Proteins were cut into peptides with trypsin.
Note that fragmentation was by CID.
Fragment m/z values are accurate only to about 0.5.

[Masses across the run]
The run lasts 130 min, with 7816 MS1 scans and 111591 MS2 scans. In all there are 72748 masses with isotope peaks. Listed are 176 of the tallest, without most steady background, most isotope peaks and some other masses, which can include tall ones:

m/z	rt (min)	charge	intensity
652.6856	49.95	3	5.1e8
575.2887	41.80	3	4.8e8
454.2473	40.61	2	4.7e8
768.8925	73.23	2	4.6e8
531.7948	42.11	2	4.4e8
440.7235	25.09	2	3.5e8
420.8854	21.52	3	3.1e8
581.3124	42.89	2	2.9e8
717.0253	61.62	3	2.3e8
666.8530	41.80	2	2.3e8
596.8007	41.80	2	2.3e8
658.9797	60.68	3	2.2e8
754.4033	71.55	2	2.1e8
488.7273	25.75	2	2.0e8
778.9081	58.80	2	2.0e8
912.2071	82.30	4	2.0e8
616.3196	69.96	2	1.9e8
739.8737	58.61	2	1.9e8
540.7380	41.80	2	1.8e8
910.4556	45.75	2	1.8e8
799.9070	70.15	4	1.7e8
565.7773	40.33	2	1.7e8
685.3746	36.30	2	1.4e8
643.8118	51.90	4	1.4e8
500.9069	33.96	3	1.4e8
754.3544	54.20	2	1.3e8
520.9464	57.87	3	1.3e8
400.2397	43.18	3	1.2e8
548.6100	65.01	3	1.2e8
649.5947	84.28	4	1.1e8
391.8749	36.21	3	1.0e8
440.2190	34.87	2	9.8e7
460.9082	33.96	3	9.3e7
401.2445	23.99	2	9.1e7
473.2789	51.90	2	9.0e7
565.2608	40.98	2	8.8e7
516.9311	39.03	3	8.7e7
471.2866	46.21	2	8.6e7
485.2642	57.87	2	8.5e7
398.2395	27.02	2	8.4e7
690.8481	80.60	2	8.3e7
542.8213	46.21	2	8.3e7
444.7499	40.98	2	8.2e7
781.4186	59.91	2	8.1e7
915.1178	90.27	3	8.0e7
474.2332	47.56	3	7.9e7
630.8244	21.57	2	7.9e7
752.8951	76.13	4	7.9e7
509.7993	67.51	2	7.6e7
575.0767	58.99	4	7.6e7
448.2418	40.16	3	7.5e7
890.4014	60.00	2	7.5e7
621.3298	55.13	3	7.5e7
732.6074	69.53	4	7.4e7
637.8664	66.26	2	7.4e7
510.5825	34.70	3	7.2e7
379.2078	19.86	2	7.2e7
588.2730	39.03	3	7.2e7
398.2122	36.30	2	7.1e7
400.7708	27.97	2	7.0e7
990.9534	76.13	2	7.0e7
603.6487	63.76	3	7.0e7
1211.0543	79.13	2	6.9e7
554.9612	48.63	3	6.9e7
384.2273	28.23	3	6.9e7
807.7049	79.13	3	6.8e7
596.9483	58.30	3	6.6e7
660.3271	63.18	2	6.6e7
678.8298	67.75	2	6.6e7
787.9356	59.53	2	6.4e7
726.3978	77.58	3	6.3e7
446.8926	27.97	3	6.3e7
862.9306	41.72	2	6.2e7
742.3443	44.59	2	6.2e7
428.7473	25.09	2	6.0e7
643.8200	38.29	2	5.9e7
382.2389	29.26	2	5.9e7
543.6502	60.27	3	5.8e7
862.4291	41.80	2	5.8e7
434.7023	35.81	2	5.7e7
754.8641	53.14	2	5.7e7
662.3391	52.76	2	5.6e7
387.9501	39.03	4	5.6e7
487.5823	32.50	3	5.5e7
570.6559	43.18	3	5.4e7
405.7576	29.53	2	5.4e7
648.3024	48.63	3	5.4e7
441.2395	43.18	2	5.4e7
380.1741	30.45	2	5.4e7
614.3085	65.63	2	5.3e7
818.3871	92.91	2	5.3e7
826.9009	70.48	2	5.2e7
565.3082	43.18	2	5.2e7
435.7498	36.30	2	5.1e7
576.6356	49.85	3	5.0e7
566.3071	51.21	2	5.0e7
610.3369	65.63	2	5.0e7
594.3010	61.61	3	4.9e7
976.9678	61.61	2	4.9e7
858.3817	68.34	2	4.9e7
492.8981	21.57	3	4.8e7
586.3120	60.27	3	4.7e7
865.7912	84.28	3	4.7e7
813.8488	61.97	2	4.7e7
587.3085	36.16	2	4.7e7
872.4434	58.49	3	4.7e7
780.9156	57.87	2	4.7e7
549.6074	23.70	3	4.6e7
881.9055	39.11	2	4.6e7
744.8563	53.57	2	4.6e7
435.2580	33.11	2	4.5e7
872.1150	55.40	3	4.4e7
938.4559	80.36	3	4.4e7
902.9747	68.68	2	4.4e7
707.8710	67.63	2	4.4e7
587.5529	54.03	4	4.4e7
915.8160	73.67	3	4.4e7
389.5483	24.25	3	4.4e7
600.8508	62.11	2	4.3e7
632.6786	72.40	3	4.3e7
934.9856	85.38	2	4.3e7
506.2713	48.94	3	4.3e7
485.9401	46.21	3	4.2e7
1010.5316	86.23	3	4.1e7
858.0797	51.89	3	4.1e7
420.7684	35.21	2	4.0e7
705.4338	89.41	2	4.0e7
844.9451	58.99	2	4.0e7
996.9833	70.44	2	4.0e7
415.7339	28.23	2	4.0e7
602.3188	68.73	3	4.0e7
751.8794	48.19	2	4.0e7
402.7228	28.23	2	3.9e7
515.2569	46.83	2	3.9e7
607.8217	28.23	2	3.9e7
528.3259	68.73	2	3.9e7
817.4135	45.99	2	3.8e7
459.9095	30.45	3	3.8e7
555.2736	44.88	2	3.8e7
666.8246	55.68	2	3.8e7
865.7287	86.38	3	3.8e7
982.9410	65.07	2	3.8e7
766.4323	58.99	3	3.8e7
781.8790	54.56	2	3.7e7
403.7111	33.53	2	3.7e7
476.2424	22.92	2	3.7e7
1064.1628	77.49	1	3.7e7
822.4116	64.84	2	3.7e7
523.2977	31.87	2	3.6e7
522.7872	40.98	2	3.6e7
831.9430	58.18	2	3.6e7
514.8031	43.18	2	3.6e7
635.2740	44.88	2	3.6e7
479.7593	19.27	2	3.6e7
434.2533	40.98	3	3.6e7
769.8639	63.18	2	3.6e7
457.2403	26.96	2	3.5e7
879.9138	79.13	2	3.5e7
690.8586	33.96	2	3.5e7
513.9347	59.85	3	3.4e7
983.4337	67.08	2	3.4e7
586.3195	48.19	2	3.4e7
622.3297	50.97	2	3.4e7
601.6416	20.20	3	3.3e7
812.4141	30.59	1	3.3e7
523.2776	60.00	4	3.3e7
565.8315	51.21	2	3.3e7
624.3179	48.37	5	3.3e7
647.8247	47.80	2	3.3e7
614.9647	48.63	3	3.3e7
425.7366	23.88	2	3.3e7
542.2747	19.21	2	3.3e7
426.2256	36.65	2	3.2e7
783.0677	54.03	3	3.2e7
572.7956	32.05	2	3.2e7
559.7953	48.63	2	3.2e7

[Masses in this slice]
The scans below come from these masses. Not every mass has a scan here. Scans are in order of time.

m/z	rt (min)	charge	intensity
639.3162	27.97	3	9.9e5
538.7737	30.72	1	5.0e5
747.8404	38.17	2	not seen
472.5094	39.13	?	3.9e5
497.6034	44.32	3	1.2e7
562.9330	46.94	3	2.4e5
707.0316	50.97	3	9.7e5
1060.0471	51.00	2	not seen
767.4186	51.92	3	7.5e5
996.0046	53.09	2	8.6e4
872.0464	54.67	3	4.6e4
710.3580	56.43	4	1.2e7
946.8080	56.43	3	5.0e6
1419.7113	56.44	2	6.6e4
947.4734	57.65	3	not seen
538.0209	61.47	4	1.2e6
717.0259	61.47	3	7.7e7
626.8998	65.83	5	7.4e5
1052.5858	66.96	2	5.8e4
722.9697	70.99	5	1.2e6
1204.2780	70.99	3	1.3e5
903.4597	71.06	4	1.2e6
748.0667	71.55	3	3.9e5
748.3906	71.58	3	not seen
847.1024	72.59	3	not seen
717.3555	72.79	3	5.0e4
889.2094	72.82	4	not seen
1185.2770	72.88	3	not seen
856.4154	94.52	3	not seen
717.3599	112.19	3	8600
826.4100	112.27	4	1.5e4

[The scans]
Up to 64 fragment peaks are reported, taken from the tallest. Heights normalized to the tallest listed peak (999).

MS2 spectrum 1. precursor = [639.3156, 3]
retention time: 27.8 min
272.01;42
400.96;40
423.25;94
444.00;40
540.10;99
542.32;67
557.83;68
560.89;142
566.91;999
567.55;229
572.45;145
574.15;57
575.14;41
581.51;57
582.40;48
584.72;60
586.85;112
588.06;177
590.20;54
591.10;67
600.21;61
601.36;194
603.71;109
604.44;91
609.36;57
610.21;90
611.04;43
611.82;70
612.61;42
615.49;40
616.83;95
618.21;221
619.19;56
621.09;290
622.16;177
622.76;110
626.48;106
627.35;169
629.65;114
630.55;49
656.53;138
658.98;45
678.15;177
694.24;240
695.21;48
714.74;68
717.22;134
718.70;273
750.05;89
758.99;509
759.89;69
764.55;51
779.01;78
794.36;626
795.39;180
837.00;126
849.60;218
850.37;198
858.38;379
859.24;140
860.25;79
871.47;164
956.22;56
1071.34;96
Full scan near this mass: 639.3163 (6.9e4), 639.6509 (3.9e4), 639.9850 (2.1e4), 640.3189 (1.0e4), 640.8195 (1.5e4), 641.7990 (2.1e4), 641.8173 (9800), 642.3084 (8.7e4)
Fragment ions:
| m/z | ion |
|---|---|
| 601.36 | y6 |
| 629.65 | b14++ |
Possible peptides:
#1 MAAAAAAAAATEQQGSNGPVK as its M+1 isotope [low, 40%]

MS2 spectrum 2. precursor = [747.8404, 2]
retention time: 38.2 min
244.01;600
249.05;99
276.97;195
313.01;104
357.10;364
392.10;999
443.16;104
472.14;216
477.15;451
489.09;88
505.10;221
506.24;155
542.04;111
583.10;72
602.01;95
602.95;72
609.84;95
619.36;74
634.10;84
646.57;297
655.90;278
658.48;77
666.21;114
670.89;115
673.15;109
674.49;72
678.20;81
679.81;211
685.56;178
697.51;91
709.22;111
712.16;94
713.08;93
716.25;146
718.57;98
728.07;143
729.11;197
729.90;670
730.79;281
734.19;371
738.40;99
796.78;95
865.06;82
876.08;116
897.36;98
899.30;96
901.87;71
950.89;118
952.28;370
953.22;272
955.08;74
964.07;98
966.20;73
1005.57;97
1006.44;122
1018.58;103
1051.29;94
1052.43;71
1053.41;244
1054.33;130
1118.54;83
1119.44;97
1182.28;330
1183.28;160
Fragment ions:
| m/z | ion |
|---|---|
| 619.36 | y5 |
| 734.19 | y6 +D |
| 966.20 | y8 +TM |
| 1053.41 | y9 +S |
| 1182.28 | y10 +E |
| 655.90 | y11++ +Q |
| 313.01 | b3 +LAQ |
| 1118.54 | b10 |
| 244.01 | y2-H2O |
| 489.09 | y4-NH3 |
| 716.25 | y6-H2O |
| 1054.33 | y9 isotope |
| 1183.28 | y10 isotope |
Possible peptides:
#1 LAQESTMDIEN[Deamidated]DK [moderate, 80%]

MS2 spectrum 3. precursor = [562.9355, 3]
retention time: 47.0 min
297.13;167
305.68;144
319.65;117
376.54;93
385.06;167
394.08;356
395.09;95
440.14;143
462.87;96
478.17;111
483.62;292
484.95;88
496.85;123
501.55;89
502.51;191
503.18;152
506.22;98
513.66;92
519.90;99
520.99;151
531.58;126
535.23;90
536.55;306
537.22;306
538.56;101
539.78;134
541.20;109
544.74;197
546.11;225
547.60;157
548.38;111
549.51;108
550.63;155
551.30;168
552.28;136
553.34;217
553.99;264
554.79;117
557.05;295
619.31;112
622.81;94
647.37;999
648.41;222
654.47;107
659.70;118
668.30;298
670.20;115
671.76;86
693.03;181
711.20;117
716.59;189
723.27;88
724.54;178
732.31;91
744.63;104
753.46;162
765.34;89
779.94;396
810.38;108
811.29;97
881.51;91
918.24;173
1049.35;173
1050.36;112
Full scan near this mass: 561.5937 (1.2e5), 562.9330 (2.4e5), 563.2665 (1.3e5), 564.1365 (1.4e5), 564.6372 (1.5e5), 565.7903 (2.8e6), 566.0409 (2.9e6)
Fragment ions:
| m/z | ion |
|---|---|
| 732.31 | y6 |
| 918.24 | y7 +W |
| 1049.35 | y8 +M |
| 647.37 | y10++ +PF |
| 779.94 | y13++ +AGH |
| 394.08 | b4 |
| 385.06 | b7++ +PFM |
| 478.17 | b8++ +W |
| 535.23 | b9++ +N |
| 668.30 | b11++ +EH |
| 753.46 | b13++ +LG |
| 557.05 | prec-H2O+++ |
| 395.09 | b4 isotope |
| 1050.36 | y8 isotope |
Possible peptides:
#1 KAGHPFMWNEHLGY [high, 90%]

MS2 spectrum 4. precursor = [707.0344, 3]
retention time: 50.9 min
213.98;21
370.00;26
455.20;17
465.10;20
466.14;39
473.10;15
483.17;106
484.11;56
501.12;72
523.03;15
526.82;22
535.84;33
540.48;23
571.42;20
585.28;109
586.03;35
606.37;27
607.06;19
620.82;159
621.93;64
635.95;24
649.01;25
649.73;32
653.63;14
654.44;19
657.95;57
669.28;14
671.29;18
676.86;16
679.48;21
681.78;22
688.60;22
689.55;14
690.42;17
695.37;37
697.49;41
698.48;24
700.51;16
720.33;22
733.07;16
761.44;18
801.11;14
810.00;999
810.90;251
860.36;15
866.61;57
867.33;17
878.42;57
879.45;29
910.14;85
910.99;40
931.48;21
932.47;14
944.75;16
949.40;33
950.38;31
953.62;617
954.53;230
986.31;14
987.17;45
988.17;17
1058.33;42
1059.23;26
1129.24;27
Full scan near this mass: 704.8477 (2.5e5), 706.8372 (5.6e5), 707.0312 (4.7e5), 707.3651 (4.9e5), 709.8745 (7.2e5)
Fragment ions:
| m/z | ion |
|---|---|
| 697.49 | y13++ |
| 810.00 | y16++ +PGA |
| 866.61 | y17++ +L |
| 910.14 | y18++ +S |
| 953.62 | y19++ +S |
| 213.98 | b2 +NV |
| 501.12 | b5 +SSL |
| 987.17 | b20++ |
| 483.17 | b5-H2O or y14-H2O+++ |
| 585.28 | b13++ or y5-H2O |
Possible peptides:
#1 NVSSLPGASGPSDLHPYPVPK [very high, 99%]

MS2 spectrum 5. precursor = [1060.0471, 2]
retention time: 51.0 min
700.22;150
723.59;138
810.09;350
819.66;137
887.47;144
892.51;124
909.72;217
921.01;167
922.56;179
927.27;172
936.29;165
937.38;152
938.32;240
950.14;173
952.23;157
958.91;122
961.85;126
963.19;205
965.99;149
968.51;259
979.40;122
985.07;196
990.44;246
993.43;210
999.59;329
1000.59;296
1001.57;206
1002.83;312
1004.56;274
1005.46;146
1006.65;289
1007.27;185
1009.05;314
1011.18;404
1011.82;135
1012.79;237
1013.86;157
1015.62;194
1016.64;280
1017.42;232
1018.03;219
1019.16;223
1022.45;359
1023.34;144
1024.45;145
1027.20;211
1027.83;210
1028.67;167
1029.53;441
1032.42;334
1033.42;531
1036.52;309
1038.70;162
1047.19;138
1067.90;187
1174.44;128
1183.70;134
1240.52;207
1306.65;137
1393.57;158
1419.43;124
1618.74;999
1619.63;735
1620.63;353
Fragment ions:
| m/z | ion |
|---|---|
| 700.22 | y6 |
| 1306.65 | y12 |
| 1393.57 | y13 +S |
| 1618.74 | y16 +PGA |
| 810.09 | y16++ |
| 1002.83 | y20++ |
| 1036.52 | b12-H2O |
| 1619.63 | y16 isotope |
Possible peptides:
#1 NVSSLPGASGPSDLHPYPVPK [high, 90%]

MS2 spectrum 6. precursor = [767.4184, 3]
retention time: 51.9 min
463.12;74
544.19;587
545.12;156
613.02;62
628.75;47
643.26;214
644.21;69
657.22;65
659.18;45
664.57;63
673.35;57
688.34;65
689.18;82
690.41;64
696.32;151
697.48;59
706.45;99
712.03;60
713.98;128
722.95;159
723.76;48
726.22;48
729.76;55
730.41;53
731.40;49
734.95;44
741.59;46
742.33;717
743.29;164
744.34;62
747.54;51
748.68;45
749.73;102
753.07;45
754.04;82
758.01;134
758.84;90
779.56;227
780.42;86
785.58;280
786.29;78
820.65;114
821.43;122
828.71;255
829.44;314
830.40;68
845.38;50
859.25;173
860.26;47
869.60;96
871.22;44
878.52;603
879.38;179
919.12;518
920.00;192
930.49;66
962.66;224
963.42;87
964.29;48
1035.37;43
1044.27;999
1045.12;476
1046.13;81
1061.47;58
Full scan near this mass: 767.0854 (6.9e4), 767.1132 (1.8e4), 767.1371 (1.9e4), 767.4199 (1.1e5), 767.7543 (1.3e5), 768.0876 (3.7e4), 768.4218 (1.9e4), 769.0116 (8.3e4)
Fragment ions:
| m/z | ion |
|---|---|
| 544.19 | y5 |
| 643.26 | y6 +V |
| 742.33 | y7 +V |
| 706.45 | y13++ |
| 785.58 | y15++ +GT |
| 821.43 | y16++ +A |
| 919.12 | y18++ +PV |
| 962.66 | y19++ +S |
| 1044.27 | y20++ +Y |
| 463.12 | b4 |
| 659.18 | b6 +PV |
| 730.41 | b7 +A |
| 722.95 | b14++ |
| 779.56 | b15++ +I |
| 829.44 | b16++ +V |
| 878.52 | b17++ +V |
| 713.98 | b14-H2O++ |
| 869.60 | b17-H2O++ |
| 545.12 | y5 isotope |
| 644.21 | y6 isotope |
| 743.29 | y7 isotope |
Possible peptides:
#1 IVYSPVAGTRPSESIVVPGNTR as its M+1 isotope [high, 90%]

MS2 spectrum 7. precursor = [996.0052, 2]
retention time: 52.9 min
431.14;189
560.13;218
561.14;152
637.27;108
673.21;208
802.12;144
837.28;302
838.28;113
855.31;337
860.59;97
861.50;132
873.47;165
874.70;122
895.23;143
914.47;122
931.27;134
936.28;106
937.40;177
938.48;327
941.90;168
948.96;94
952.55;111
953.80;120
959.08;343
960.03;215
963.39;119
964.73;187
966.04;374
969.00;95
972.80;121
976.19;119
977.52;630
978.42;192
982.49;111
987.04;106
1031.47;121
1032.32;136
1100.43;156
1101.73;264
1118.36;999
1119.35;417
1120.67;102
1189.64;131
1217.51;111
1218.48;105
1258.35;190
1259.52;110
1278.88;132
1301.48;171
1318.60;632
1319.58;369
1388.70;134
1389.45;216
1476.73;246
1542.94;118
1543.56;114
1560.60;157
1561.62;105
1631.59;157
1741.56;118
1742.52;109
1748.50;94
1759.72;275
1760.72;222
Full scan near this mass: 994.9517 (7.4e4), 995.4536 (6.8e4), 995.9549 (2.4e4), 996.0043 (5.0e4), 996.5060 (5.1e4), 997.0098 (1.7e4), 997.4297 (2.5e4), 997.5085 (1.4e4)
Fragment ions:
| m/z | ion |
|---|---|
| 431.14 | y4 |
| 560.13 | y5 +E |
| 802.12 | y7 +EL |
| 1031.47 | y9 +TQ |
| 1118.36 | y10 +S |
| 1217.51 | y11 +V |
| 1318.60 | y12 +T |
| 1389.45 | y13 +A |
| 1476.73 | y14 +S |
| 861.50 | y17++ +SSA |
| 873.47 | b10 |
| 1189.64 | b13 +STQ |
| 1560.60 | b16 +ELE |
| 1631.59 | b17 +A |
| 1759.72 | b18 +Q |
| 1100.43 | y10-H2O |
| 855.31 | b10-H2O |
| 1543.56 | b16-NH3 |
| 673.21 | y6 or b8 |
| 1301.48 | b14-NH3 or y12-NH3 |
| 987.04 | prec-H2O++ |
| 1119.35 | y10 isotope |
| 1218.48 | y11 isotope |
| 1319.58 | y12 isotope |
| 1561.62 | b16 isotope |
| 1760.72 | b18 isotope |
Possible peptides:
#1 GLVSSASATVSTQELEAQGR [very high, 99%]

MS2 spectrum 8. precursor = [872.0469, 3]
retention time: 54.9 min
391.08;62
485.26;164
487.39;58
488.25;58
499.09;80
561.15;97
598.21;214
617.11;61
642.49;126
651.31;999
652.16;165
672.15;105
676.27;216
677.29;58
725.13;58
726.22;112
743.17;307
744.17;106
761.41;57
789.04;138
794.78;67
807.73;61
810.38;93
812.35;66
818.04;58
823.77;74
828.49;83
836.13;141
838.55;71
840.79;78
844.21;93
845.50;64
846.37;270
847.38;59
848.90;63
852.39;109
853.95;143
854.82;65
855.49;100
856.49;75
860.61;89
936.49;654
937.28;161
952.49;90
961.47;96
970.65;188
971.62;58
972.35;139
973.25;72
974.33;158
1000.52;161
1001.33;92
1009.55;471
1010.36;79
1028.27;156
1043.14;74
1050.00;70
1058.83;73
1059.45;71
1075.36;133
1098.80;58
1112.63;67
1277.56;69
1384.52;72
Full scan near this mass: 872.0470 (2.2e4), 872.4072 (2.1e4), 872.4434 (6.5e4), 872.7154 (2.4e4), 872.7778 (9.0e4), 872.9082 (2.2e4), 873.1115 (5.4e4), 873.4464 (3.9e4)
Fragment ions:
| m/z | ion |
|---|---|
| 617.11 | y5 |
| 974.33 | y8 +EN[Deamidated]L |
| 852.39 | y15++ |
| 936.49 | y17++ +PA |
| 972.35 | y18++ +A |
| 1043.14 | y20++ +AA |
| 672.15 | b7 |
| 743.17 | b8 +A |
| 725.13 | b8-H2O |
| 744.17 | b8 isotope |
Possible peptides:
#1 EEAAEAAAPASQNGDDLEN[Deamidated]LEDPEK [low, 45%]
#2 EEAAEAAAPASQN[Deamidated]GDDLENLEDPEK [very low, 35%]
#3 EEAAEAAAPASQ[Deamidated]NGDDLENLEDPEK [very low, 5%]
The site of the modification is ambiguous.

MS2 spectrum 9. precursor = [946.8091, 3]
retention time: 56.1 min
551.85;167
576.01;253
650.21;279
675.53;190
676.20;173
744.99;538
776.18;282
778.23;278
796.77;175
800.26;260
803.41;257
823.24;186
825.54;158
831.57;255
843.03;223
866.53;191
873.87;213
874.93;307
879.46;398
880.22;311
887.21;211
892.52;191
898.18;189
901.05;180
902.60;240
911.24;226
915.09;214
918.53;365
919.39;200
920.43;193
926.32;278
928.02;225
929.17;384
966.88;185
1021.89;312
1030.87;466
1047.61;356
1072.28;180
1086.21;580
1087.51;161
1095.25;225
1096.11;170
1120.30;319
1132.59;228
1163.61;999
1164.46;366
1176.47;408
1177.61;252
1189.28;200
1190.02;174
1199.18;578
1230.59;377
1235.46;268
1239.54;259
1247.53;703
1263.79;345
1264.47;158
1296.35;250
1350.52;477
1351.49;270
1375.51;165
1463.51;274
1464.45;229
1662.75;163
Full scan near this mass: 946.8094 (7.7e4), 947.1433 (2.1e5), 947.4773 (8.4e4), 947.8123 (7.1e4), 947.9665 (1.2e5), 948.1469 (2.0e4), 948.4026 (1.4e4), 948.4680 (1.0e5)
Fragment ions:
| m/z | ion |
|---|---|
| 803.41 | y7 |
| 918.53 | y8 +D |
| 1047.61 | y9 +E |
| 1176.47 | y10 +E |
| 1247.53 | y11 +A |
| 1375.51 | y12 +Q |
| 744.99 | y13++ +L |
| 966.88 | y17++ |
| 1030.87 | y18++ +Q |
| 1095.25 | y19++ +Q |
| 1163.61 | y20++ +H |
| 776.18 | y20+++ |
| 1199.18 | y21++ +A |
| 1263.79 | y22++ +E |
| 650.21 | b6 |
| 778.23 | b7 +Q |
| 1235.46 | b11 |
| 1350.52 | b12 +D |
| 676.20 | b12++ |
| 1463.51 | b13 +L |
| 796.77 | b14++ +Q |
| 1662.75 | b15 +A |
| 1189.28 | b21++ |
| 1239.54 | b22++ +T |
| 1296.35 | b23++ +L |
| 898.18 | b24+++ +T |
| 1190.02 | y21-H2O++ |
| 1230.59 | b22-H2O++ or y11-NH3 |
| 919.39 | y8 isotope |
| 1177.61 | y10 isotope |
| 1351.49 | b12 isotope |
| 1464.45 | b13 isotope |
Possible peptides:
#1 ALQEAHQQTLDDLQAEEDKVNTLTK [very high, 99%]

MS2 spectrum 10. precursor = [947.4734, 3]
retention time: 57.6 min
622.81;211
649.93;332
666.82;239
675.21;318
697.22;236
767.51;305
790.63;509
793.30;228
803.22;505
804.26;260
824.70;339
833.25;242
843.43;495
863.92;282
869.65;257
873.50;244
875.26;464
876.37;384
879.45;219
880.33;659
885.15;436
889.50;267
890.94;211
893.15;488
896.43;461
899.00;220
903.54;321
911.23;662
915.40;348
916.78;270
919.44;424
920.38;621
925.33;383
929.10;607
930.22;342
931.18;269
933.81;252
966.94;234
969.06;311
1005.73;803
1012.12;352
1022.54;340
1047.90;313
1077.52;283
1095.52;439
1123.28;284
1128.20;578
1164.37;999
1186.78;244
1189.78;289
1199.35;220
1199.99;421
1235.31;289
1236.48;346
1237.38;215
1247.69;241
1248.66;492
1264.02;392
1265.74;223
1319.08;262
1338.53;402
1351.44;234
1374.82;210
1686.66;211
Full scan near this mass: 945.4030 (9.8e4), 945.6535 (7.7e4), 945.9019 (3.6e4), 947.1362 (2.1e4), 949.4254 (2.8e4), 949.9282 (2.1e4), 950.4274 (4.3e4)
Fragment ions:
| m/z | ion |
|---|---|
| 919.44 | y8 |
| 1248.66 | y11 +AEE |
| 803.22 | y14++ +DLQ |
| 916.78 | y16++ +LD |
| 1095.52 | y19++ +QQT |
| 1164.37 | y20++ +H |
| 1199.99 | y21++ +A |
| 1264.02 | y22++ +E |
| 843.43 | y22+++ |
| 896.43 | b16++ |
| 1189.78 | b21++ |
| 889.50 | b8-NH3 |
| 666.82 | b12-H2O++ |
| 1123.28 | b20-H2O++ |
Possible peptides:
#1 ALQEAHQQTLDDLQAEEDKVN[Deamidated]TLTK as its M+1 isotope [high, 90%]

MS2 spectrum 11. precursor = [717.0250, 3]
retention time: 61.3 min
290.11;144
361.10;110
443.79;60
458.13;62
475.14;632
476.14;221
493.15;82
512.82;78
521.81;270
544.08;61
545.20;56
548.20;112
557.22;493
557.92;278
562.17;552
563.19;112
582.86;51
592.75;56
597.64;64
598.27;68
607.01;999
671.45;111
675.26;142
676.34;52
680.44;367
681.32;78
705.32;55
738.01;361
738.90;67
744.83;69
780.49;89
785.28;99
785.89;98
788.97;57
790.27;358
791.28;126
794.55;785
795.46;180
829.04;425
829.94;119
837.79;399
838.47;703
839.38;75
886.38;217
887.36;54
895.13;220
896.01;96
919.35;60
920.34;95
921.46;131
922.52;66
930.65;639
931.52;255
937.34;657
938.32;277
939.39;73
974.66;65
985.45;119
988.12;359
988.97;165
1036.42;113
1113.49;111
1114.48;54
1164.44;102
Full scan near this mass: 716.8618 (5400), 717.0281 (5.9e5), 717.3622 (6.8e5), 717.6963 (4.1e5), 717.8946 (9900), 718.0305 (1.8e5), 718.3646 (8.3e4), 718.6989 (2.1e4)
Fragment ions:
| m/z | ion |
|---|---|
| 290.11 | y2 +DR |
| 361.10 | y3 +A |
| 475.14 | y4 +N |
| 562.17 | y5 +S |
| 675.26 | y6 +I |
| 790.27 | y7 +D |
| 937.34 | y8 +F |
| 1036.42 | y9 +V |
| 1164.44 | y11 +GA |
| 582.86 | y11++ |
| 886.38 | b10 |
| 443.79 | b10++ |
| 985.45 | b11 +V |
| 493.15 | b11++ |
| 521.81 | b12++ +G |
| 1113.49 | b13 +A |
| 557.22 | b13++ |
| 607.01 | b14++ +V |
| 680.44 | b15++ +F |
| 738.01 | b16++ +D |
| 794.55 | b17++ +I |
| 837.79 | b18++ +S |
| 895.13 | b19++ +N |
| 930.65 | b20++ +A |
| 988.12 | b21++ +D |
| 458.13 | y4-NH3 |
| 544.08 | y5-H2O |
| 919.35 | y8-H2O |
| 920.34 | y8-NH3 |
| 744.83 | y15-H2O++ |
| 512.82 | b12-H2O++ |
| 548.20 | b13-H2O++ |
| 671.45 | b15-H2O++ |
| 829.04 | b18-H2O++ |
| 921.46 | b20-H2O++ |
| 785.89 | b17-NH3++ or b17-H2O++ |
| 476.14 | y4 isotope |
| 563.19 | y5 isotope |
| 676.34 | y6 isotope |
| 791.28 | y7 isotope |
| 887.36 | b10 isotope |
| 938.32 | y8 isotope |
| 1114.48 | b13 isotope |
Possible peptides:
#1 RGTGGVDTAAVGAVFDISNADR [very high, 99%]

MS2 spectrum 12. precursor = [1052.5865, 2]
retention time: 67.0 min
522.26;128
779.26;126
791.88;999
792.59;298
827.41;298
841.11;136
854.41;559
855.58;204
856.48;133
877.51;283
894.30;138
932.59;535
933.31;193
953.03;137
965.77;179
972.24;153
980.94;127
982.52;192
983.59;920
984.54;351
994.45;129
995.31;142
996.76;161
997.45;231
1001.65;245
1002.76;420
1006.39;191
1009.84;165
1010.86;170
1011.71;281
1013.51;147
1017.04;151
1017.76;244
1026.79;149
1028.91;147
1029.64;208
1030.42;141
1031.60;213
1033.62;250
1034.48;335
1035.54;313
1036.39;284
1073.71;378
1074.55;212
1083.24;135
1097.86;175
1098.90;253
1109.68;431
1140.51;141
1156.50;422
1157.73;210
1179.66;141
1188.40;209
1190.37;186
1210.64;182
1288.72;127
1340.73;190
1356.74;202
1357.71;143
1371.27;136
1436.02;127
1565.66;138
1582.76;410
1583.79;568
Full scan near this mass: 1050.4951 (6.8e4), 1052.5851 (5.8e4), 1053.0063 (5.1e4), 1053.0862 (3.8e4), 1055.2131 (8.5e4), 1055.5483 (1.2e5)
Fragment ions:
| m/z | ion |
|---|---|
| 854.41 | y8 |
| 982.52 | y9 +K |
| 1156.50 | y11 +SS |
| 1356.74 | y13 +SI |
| 1582.76 | y15 +PE |
| 791.88 | y15++ |
| 827.41 | y16++ +A |
| 932.59 | y18++ +PI |
| 522.26 | b5 |
| 855.58 | y8 isotope |
| 1357.71 | y13 isotope |
Possible peptides:
#1 [Gln->pyro-Glu]-QEPIAPESISSKPVIVTGLR [very high, 99%]

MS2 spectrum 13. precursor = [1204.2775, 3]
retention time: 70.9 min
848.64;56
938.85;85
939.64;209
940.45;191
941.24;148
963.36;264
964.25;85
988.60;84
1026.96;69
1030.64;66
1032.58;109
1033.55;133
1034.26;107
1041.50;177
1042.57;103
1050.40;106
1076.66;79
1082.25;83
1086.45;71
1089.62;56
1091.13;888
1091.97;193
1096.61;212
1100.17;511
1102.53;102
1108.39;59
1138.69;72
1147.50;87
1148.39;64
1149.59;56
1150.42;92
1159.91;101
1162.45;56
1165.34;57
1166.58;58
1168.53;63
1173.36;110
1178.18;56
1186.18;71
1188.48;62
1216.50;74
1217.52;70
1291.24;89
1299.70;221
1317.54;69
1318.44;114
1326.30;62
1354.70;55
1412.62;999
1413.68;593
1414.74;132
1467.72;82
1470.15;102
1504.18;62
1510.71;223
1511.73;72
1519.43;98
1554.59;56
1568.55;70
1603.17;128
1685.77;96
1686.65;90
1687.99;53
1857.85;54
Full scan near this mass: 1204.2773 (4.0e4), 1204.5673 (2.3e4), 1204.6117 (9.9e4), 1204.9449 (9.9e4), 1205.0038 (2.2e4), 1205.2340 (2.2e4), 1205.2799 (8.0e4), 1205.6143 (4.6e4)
Fragment ions:
| m/z | ion |
|---|---|
| 1030.64 | y11 |
| 1216.50 | y12 +W |
| 1685.77 | y17 |
| 1857.85 | y19 +GD |
| 1091.13 | y22++ +GEH |
| 1147.50 | y23++ +L |
| 1467.72 | y28++ |
| 1603.17 | y31++ +ALS |
| 1032.58 | b10 |
| 1317.54 | b12 +WV |
| 963.36 | b18++ |
| 1050.40 | b20++ +SS |
| 1100.17 | b21++ +V |
| 1291.24 | b24++ +PVW |
| 1470.15 | b28++ |
| 1519.43 | b29++ +V |
| 1082.25 | y22-H2O++ |
| 1138.69 | y23-H2O++ |
| 1299.70 | b12-H2O |
| 1041.50 | b20-H2O++ |
| 1412.62 | y14 or b27++ |
| 1217.52 | y12 isotope |
| 1686.65 | y17 isotope |
Possible peptides:
#1 LGVHALSC[Carbamidomethyl]HGWVLGEHGDSSVPVWSGVNVAGVSLK [very high, 99%]

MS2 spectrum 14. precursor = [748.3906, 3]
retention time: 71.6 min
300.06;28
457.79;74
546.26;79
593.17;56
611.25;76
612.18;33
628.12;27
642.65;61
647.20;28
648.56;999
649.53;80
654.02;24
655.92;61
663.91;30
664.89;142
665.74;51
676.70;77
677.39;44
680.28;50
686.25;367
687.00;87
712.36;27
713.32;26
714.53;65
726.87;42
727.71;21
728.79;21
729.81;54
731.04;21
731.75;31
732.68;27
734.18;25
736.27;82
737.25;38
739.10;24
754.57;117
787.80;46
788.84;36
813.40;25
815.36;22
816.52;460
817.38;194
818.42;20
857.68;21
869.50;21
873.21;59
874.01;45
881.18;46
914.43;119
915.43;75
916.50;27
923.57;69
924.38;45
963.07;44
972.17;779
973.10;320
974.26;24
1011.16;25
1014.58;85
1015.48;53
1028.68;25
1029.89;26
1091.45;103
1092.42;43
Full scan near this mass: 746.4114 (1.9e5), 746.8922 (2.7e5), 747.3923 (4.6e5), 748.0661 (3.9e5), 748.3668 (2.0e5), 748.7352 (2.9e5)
Fragment ions:
| m/z | ion |
|---|---|
| 914.43 | y9 |
| 663.91 | y12++ +HFQ |
| 714.53 | y13++ +T |
| 787.80 | y14++ +F |
| 816.52 | y15++ +G |
| 923.57 | y17++ +TL |
| 972.17 | y18++ +P |
| 648.56 | y18+++ |
| 1028.68 | y19++ +L |
| 686.25 | y19+++ |
| 300.06 | b3 +ADL |
| 611.25 | b6 +PTL |
| 815.36 | b8 +GF |
| 664.89 | b12++ |
| 869.50 | b16++ |
| 612.18 | b6 isotope |
| 915.43 | y9 isotope |
Possible peptides:
#1 ADLPTLGFTHFQPAQLTTVGK as its M+1 isotope [high, 90%]

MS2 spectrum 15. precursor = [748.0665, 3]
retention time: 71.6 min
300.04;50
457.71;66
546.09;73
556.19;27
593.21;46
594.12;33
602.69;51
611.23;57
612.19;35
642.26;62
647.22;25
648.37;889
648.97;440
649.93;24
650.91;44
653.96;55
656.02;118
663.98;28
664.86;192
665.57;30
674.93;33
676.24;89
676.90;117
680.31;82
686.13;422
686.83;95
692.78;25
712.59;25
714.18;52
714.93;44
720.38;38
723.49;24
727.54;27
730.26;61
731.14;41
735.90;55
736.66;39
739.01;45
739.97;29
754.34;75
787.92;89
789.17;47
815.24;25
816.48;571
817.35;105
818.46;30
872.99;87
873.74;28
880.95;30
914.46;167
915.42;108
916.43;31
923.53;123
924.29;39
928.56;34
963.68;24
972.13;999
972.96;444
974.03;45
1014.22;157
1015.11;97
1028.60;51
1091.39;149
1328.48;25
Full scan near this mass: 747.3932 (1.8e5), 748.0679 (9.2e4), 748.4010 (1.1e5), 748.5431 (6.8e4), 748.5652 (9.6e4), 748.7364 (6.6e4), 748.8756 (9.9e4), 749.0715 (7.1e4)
Fragment ions:
| m/z | ion |
|---|---|
| 914.46 | y9 |
| 663.98 | y12++ +HFQ |
| 787.92 | y14++ +FT |
| 816.48 | y15++ +G |
| 872.99 | y16++ +L |
| 923.53 | y17++ +T |
| 972.13 | y18++ +P |
| 648.37 | y18+++ |
| 1028.60 | y19++ +L |
| 686.13 | y19+++ |
| 300.04 | b3 +ADL |
| 611.23 | b6 +PTL |
| 664.86 | b12++ |
| 656.02 | b12-H2O++ |
| 915.42 | y9 isotope |
Possible peptides:
#1 ADLPTLGFTHFQPAQLTTVGK [very high, 99%]

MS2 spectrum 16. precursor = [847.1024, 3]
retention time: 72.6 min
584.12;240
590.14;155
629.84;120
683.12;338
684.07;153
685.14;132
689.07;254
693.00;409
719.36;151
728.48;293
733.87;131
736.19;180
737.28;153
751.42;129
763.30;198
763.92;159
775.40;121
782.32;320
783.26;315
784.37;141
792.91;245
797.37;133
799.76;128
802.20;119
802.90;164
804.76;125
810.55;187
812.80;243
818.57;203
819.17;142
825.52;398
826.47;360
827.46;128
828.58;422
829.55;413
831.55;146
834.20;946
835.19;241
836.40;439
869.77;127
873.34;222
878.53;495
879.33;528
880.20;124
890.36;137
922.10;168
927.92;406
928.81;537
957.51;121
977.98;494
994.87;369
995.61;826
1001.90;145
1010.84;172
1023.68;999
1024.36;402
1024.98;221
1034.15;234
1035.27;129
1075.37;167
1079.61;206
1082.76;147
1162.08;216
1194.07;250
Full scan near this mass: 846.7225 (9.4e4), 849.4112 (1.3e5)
Fragment ions:
| m/z | ion |
|---|---|
| 590.14 | y5 |
| 873.34 | y8 +ALV |
| 825.52 | y15++ |
| 994.87 | y18++ +PLE |
| 1023.68 | y19++ +G |
| 1010.84 | b19++ |
| 1075.37 | b20++ +E |
Possible peptides:
#1 YSNQGPLENDLVVHVALVAESQR as its M+1 isotope [low, 45%]
#2 YSN[Deamidated]QGPLENDLVVHVALVAESQR [very low, 25%]
#3 YSNQ[Deamidated]GPLENDLVVHVALVAESQR [very low, 15%]
#4 YSNQGPLEN[Deamidated]DLVVHVALVAESQR [very low, 5%]

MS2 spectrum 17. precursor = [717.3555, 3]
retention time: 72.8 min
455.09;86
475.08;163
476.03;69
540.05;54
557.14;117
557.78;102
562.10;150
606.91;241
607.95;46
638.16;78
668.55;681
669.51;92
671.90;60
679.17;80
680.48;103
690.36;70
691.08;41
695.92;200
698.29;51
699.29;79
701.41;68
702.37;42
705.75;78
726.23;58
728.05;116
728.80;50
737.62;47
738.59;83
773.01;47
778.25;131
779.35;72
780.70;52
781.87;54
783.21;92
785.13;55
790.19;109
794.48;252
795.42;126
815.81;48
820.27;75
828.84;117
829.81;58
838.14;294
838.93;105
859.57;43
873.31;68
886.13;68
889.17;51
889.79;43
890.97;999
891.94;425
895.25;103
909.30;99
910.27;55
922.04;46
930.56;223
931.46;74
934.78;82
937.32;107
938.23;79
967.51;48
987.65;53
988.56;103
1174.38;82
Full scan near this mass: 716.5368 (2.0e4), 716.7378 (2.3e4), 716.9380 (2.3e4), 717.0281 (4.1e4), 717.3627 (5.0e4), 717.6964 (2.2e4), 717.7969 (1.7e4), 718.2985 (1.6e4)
Fragment ions:
| m/z | ion |
|---|---|
| 475.08 | y4 |
| 562.10 | y5 +S |
| 790.19 | y7 +DI |
| 937.32 | y8 +F |
| 557.14 | b13++ |
| 606.91 | b14++ +V |
| 680.48 | b15++ +F |
| 794.48 | b17++ +DI |
| 838.14 | b18++ +S |
| 895.25 | b19++ +N |
| 930.56 | b20++ +A |
| 726.23 | b8-H2O |
| 828.84 | b18-H2O++ |
| 476.03 | y4 isotope |
| 938.23 | y8 isotope |
Possible peptides:
#1 RGTGGVDTAAVGAVFDISNADR as its M+1 isotope [moderate, 80%]

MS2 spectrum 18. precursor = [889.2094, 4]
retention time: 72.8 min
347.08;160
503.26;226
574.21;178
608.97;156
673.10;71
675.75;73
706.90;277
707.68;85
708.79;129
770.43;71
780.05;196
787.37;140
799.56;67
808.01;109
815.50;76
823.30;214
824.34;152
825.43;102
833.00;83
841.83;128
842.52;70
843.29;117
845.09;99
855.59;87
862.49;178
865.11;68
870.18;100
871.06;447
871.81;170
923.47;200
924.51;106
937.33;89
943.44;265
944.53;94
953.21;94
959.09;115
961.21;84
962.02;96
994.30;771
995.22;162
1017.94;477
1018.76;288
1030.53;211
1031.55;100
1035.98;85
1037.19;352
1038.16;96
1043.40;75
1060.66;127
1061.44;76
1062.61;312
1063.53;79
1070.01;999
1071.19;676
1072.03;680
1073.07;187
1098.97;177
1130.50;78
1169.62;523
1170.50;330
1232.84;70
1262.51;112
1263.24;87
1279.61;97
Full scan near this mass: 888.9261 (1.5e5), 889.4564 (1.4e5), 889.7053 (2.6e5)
Against scan 13, the neutral mass is about 57.00 Da lighter. The peaks in common include scan 13's y11. Moved by the same mass, divided by the ion's charge: scan 13's b24++ to 1262.51, y22++ to 1062.61 (y21++ here).
Fragment ions:
| m/z | ion |
|---|---|
| 347.08 | y3 +SLK |
| 503.26 | y5 +GV |
| 574.21 | y6 +A |
| 787.37 | y8 +NV |
| 943.44 | y10 +GV |
| 1030.53 | y11 +S |
| 608.97 | y12++ +W |
| 843.29 | y17++ |
| 1062.61 | y21++ |
| 1169.62 | b23++ |
| 1262.51 | b24++ +W |
| 871.06 | b25+++ +S |
| 994.30 | b29+++ |
| 1017.94 | b30+++ +A |
| 1070.01 | b32+++ +GV |
| 770.43 | y8-NH3 |
| 706.90 | y14++ or b14-H2O++ |
| 944.53 | y10 isotope |
| 1031.55 | y11 isotope |
Possible peptides:
#1 LGVHALSCHGWVLGEHGDSSVPVWSGVNVAGVSLK [high, 90%]

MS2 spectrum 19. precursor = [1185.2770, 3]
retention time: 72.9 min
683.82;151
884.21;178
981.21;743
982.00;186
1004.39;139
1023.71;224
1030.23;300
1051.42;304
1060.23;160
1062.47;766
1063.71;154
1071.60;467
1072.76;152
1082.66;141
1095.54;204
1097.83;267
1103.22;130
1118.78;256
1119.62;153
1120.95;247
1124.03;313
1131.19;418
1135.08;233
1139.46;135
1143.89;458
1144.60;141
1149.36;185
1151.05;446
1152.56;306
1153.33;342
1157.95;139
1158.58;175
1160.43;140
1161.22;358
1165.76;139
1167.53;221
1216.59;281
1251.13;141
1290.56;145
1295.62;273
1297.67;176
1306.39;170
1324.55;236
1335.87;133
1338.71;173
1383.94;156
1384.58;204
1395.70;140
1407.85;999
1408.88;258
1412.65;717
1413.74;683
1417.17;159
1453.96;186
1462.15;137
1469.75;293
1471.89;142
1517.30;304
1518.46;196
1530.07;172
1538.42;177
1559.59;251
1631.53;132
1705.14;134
Compared with scan 13, the neutral mass is about 57.00 Da lighter. Recurring here: scan 13's y11 and y12. Moved by the same mass, divided by the ion's charge: that scan's b21++ to 1071.60, y22++ to 1062.47 (y21++ here).
Fragment ions:
| m/z | ion |
|---|---|
| 1030.23 | y11 |
| 1216.59 | y12 +W |
| 1412.65 | y14 +PV |
| 1062.47 | y21++ |
| 1095.54 | y32+++ |
| 1161.22 | b11 |
| 1559.59 | b15 |
| 1071.60 | b21++ |
| 1306.39 | b25++ |
| 1383.94 | b27++ +GV |
| 1395.70 | y14-NH3 |
| 1160.43 | b23-H2O++ |
| 1517.30 | b30-H2O++ |
| 1413.74 | y14 isotope |
Possible peptides:
#1 LGVHALSCHGWVLGEHGDSSVPVWSGVNVAGVSLK [moderate, 70%]

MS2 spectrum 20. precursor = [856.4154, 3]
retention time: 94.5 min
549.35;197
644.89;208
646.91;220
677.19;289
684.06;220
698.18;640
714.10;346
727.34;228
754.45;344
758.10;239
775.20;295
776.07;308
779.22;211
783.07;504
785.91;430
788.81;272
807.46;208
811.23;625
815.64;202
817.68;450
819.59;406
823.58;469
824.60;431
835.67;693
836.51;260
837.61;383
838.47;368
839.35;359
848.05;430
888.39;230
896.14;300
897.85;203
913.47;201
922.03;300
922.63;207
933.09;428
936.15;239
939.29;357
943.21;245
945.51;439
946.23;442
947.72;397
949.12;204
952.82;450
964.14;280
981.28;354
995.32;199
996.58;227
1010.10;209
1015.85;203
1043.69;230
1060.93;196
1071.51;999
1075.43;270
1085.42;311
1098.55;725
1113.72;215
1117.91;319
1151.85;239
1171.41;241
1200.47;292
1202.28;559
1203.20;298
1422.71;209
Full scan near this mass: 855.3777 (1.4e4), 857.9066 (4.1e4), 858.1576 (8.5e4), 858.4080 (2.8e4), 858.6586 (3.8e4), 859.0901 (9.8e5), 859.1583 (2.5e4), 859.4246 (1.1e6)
Fragment ions:
| m/z | ion |
|---|---|
| 817.68 | y7 |
| 945.51 | y8 +Q |
| 981.28 | y17++ |
| 549.35 | b5 |
| 677.19 | b7 +GA |
| 698.18 | b13++ |
| 811.23 | b15++ +IL |
| 996.58 | b18++ +QEL |
| 1060.93 | b19++ +E |
| 1117.91 | b20++ +L |
Possible peptides:
#1 AM[Oxidation]SQDGASQFQEVILQELELSVK as its M+1 isotope [very low, 25%]
#2 AM[Oxidation]SQDGASQFQEVILQ[Deamidated]ELELSVK [very low, 10%]
Either deamidation, or the instrument picked a heavier isotope.

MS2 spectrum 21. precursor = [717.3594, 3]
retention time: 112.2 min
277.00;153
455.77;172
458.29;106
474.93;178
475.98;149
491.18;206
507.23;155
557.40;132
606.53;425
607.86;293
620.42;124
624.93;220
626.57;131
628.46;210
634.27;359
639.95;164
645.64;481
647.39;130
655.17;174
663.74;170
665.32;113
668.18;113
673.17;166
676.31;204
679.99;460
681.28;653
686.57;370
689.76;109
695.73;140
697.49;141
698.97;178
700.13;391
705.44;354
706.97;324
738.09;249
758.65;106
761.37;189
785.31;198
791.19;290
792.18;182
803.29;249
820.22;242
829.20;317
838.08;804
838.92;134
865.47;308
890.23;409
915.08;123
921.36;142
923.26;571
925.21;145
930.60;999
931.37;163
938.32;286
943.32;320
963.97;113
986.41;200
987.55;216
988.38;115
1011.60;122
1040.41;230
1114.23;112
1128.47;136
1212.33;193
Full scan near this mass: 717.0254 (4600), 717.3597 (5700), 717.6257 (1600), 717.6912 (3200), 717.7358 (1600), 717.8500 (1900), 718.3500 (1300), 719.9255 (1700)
Fragment ions:
| m/z | ion |
|---|---|
| 676.31 | y6 |
| 791.19 | y7 +D |
| 938.32 | y8 +F |
| 890.23 | y18++ |
| 557.40 | b13++ |
| 606.53 | b14++ +V |
| 738.09 | b16++ +FD |
| 838.08 | b18++ +IS |
| 458.29 | y4-H2O |
| 921.36 | y8-NH3 |
| 792.18 | y7 isotope |
Possible peptides:
#1 RGTGGVDTAAVGAVFDISN[Deamidated]ADR [very low, 35%]
#2 RGTGGVDTAAVGAVFDISNADR[Deamidated] [very low, 5%]
The site of the modification is ambiguous.

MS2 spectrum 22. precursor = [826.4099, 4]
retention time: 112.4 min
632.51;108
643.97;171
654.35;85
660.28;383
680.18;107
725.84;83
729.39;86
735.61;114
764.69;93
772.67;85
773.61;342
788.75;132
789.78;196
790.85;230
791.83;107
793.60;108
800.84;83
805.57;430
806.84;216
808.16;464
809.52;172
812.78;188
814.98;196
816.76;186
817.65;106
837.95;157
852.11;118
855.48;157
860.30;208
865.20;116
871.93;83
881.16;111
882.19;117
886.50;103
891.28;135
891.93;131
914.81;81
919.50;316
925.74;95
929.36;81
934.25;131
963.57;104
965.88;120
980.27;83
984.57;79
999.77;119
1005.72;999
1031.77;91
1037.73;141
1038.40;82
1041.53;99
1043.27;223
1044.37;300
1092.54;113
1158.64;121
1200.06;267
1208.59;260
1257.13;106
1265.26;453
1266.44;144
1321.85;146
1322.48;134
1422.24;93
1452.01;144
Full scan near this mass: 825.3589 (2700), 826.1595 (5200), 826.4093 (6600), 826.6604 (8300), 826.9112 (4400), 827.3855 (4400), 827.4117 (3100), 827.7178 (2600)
Fragment ions: nothing assigned
Possible peptides: none found

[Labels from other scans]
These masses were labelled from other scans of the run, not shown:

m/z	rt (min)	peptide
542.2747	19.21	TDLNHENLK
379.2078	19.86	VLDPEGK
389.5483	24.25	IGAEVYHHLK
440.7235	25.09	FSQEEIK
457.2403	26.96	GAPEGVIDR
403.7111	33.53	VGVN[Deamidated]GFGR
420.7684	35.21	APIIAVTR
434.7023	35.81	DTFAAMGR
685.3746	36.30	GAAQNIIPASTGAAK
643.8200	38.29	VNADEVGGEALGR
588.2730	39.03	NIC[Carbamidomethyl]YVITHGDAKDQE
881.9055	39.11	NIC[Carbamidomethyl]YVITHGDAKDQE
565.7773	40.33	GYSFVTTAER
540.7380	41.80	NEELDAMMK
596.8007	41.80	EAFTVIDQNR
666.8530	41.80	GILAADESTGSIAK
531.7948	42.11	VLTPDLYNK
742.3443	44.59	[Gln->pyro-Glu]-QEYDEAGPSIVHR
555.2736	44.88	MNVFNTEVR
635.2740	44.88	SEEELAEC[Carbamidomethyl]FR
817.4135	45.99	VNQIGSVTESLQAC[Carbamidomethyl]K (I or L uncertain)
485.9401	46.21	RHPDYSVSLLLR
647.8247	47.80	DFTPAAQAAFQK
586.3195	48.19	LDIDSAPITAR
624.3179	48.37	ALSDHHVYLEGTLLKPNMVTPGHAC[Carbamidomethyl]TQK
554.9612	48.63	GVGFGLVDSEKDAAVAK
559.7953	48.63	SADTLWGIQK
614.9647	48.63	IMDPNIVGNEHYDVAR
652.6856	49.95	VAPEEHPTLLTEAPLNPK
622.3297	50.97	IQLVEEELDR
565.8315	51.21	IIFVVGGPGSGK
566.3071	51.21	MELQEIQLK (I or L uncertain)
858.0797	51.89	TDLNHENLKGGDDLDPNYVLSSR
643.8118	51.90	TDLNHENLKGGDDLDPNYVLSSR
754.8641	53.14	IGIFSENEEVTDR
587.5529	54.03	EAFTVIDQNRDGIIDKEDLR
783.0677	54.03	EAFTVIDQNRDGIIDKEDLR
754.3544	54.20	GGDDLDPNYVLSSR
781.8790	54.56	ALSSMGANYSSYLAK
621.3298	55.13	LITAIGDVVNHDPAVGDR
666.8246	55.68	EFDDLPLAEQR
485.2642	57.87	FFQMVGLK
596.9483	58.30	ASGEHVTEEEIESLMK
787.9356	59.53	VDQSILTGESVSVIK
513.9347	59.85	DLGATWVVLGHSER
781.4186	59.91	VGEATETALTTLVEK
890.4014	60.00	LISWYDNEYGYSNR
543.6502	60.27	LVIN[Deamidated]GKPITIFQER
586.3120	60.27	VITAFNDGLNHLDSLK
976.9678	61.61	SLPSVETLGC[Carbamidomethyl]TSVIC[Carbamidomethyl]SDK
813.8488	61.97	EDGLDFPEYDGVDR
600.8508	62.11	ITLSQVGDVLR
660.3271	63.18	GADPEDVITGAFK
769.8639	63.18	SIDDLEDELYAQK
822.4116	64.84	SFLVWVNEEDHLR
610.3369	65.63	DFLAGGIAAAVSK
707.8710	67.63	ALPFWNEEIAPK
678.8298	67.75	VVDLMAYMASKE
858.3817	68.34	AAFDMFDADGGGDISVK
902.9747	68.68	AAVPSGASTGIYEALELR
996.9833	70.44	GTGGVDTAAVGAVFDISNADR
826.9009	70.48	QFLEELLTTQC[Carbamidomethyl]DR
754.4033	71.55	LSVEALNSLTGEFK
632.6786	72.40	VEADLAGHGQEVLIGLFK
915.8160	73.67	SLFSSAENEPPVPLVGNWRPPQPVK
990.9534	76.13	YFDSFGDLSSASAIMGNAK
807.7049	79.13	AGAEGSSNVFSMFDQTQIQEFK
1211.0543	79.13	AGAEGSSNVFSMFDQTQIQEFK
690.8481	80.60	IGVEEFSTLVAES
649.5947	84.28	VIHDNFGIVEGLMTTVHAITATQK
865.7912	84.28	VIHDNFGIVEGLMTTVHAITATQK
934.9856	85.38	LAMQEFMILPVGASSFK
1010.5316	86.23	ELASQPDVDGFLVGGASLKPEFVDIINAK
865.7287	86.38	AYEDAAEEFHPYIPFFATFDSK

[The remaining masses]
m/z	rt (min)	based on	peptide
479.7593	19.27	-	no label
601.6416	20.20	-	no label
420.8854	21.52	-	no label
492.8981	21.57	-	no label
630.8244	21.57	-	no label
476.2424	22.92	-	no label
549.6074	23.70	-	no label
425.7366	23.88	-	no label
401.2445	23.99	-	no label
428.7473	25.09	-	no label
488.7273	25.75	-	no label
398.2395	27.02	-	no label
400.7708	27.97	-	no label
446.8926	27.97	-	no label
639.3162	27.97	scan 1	MAAAAAAAAATEQQGSNGPVK as its M+1 isotope (only a guess)
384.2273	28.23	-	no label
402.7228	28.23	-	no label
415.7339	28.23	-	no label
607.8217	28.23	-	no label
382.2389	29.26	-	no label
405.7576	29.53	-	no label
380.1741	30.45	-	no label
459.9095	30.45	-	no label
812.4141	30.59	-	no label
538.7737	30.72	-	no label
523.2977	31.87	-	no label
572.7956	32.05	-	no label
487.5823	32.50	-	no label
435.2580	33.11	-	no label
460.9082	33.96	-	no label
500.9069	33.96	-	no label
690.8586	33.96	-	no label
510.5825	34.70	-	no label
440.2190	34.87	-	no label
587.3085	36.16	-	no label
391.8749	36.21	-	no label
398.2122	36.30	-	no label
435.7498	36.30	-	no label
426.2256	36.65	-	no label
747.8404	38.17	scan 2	LAQESTMDIEN[Deamidated]DK (uncertain)
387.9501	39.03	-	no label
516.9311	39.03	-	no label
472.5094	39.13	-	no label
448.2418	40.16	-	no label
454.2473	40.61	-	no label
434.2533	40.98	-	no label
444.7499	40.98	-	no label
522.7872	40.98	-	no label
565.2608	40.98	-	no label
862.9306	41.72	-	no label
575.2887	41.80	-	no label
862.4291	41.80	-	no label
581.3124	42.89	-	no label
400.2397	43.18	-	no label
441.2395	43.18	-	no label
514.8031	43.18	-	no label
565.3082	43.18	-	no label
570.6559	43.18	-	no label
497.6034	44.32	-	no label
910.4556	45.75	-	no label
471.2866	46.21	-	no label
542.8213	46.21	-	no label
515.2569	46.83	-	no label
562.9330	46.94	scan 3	KAGHPFMWNEHLGY
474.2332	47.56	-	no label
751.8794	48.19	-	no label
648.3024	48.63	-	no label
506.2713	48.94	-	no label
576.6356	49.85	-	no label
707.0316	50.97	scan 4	NVSSLPGASGPSDLHPYPVPK
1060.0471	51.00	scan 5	NVSSLPGASGPSDLHPYPVPK
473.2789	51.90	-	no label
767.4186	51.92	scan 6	IVYSPVAGTRPSESIVVPGNTR as its M+1 isotope
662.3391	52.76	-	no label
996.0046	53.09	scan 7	GLVSSASATVSTQELEAQGR
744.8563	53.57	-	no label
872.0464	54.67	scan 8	EEAAEAAAPASQNGDDLEN[Deamidated]LEDPEK (site uncertain)
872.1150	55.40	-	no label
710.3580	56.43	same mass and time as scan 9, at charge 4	ALQEAHQQTLDDLQAEEDKVNTLTK
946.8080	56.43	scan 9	ALQEAHQQTLDDLQAEEDKVNTLTK
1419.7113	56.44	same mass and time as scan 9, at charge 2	ALQEAHQQTLDDLQAEEDKVNTLTK
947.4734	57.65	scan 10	ALQEAHQQTLDDLQAEEDKVN[Deamidated]TLTK as its M+1 isotope
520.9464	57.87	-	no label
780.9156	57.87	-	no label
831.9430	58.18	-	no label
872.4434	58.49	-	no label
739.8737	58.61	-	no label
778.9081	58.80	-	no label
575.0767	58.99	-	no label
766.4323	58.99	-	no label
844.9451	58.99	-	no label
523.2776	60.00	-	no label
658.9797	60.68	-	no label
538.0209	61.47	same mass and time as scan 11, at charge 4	RGTGGVDTAAVGAVFDISNADR
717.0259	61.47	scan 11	RGTGGVDTAAVGAVFDISNADR
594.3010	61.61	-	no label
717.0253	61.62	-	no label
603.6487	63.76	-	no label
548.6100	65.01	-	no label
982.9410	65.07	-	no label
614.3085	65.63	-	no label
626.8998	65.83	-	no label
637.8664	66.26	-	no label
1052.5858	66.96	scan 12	[Gln->pyro-Glu]-QEPIAPESISSKPVIVTGLR
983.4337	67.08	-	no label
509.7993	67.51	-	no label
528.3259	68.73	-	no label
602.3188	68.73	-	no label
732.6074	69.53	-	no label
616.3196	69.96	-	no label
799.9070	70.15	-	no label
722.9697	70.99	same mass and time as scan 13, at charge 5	LGVHALSC[Carbamidomethyl]HGWVLGEHGDSSVPVWSGVNVAGVSLK
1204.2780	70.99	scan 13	LGVHALSC[Carbamidomethyl]HGWVLGEHGDSSVPVWSGVNVAGVSLK
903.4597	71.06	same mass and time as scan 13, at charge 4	LGVHALSC[Carbamidomethyl]HGWVLGEHGDSSVPVWSGVNVAGVSLK
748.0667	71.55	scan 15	ADLPTLGFTHFQPAQLTTVGK
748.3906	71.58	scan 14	ADLPTLGFTHFQPAQLTTVGK as its M+1 isotope
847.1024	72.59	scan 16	YSNQGPLENDLVVHVALVAESQR as its M+1 isotope (modification uncertain)
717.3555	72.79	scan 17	RGTGGVDTAAVGAVFDISNADR as its M+1 isotope (uncertain)
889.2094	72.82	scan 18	LGVHALSCHGWVLGEHGDSSVPVWSGVNVAGVSLK
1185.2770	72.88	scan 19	LGVHALSCHGWVLGEHGDSSVPVWSGVNVAGVSLK (uncertain)
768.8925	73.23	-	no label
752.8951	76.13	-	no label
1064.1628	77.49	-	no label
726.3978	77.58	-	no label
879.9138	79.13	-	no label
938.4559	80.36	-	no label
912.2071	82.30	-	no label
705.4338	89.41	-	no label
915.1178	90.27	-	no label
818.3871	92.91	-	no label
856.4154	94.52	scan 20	AM[Oxidation]SQDGASQFQEVILQELELSVK as its M+1 isotope (only a guess)
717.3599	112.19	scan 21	RGTGGVDTAAVGAVFDISN[Deamidated]ADR (only a guess)
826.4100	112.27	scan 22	no label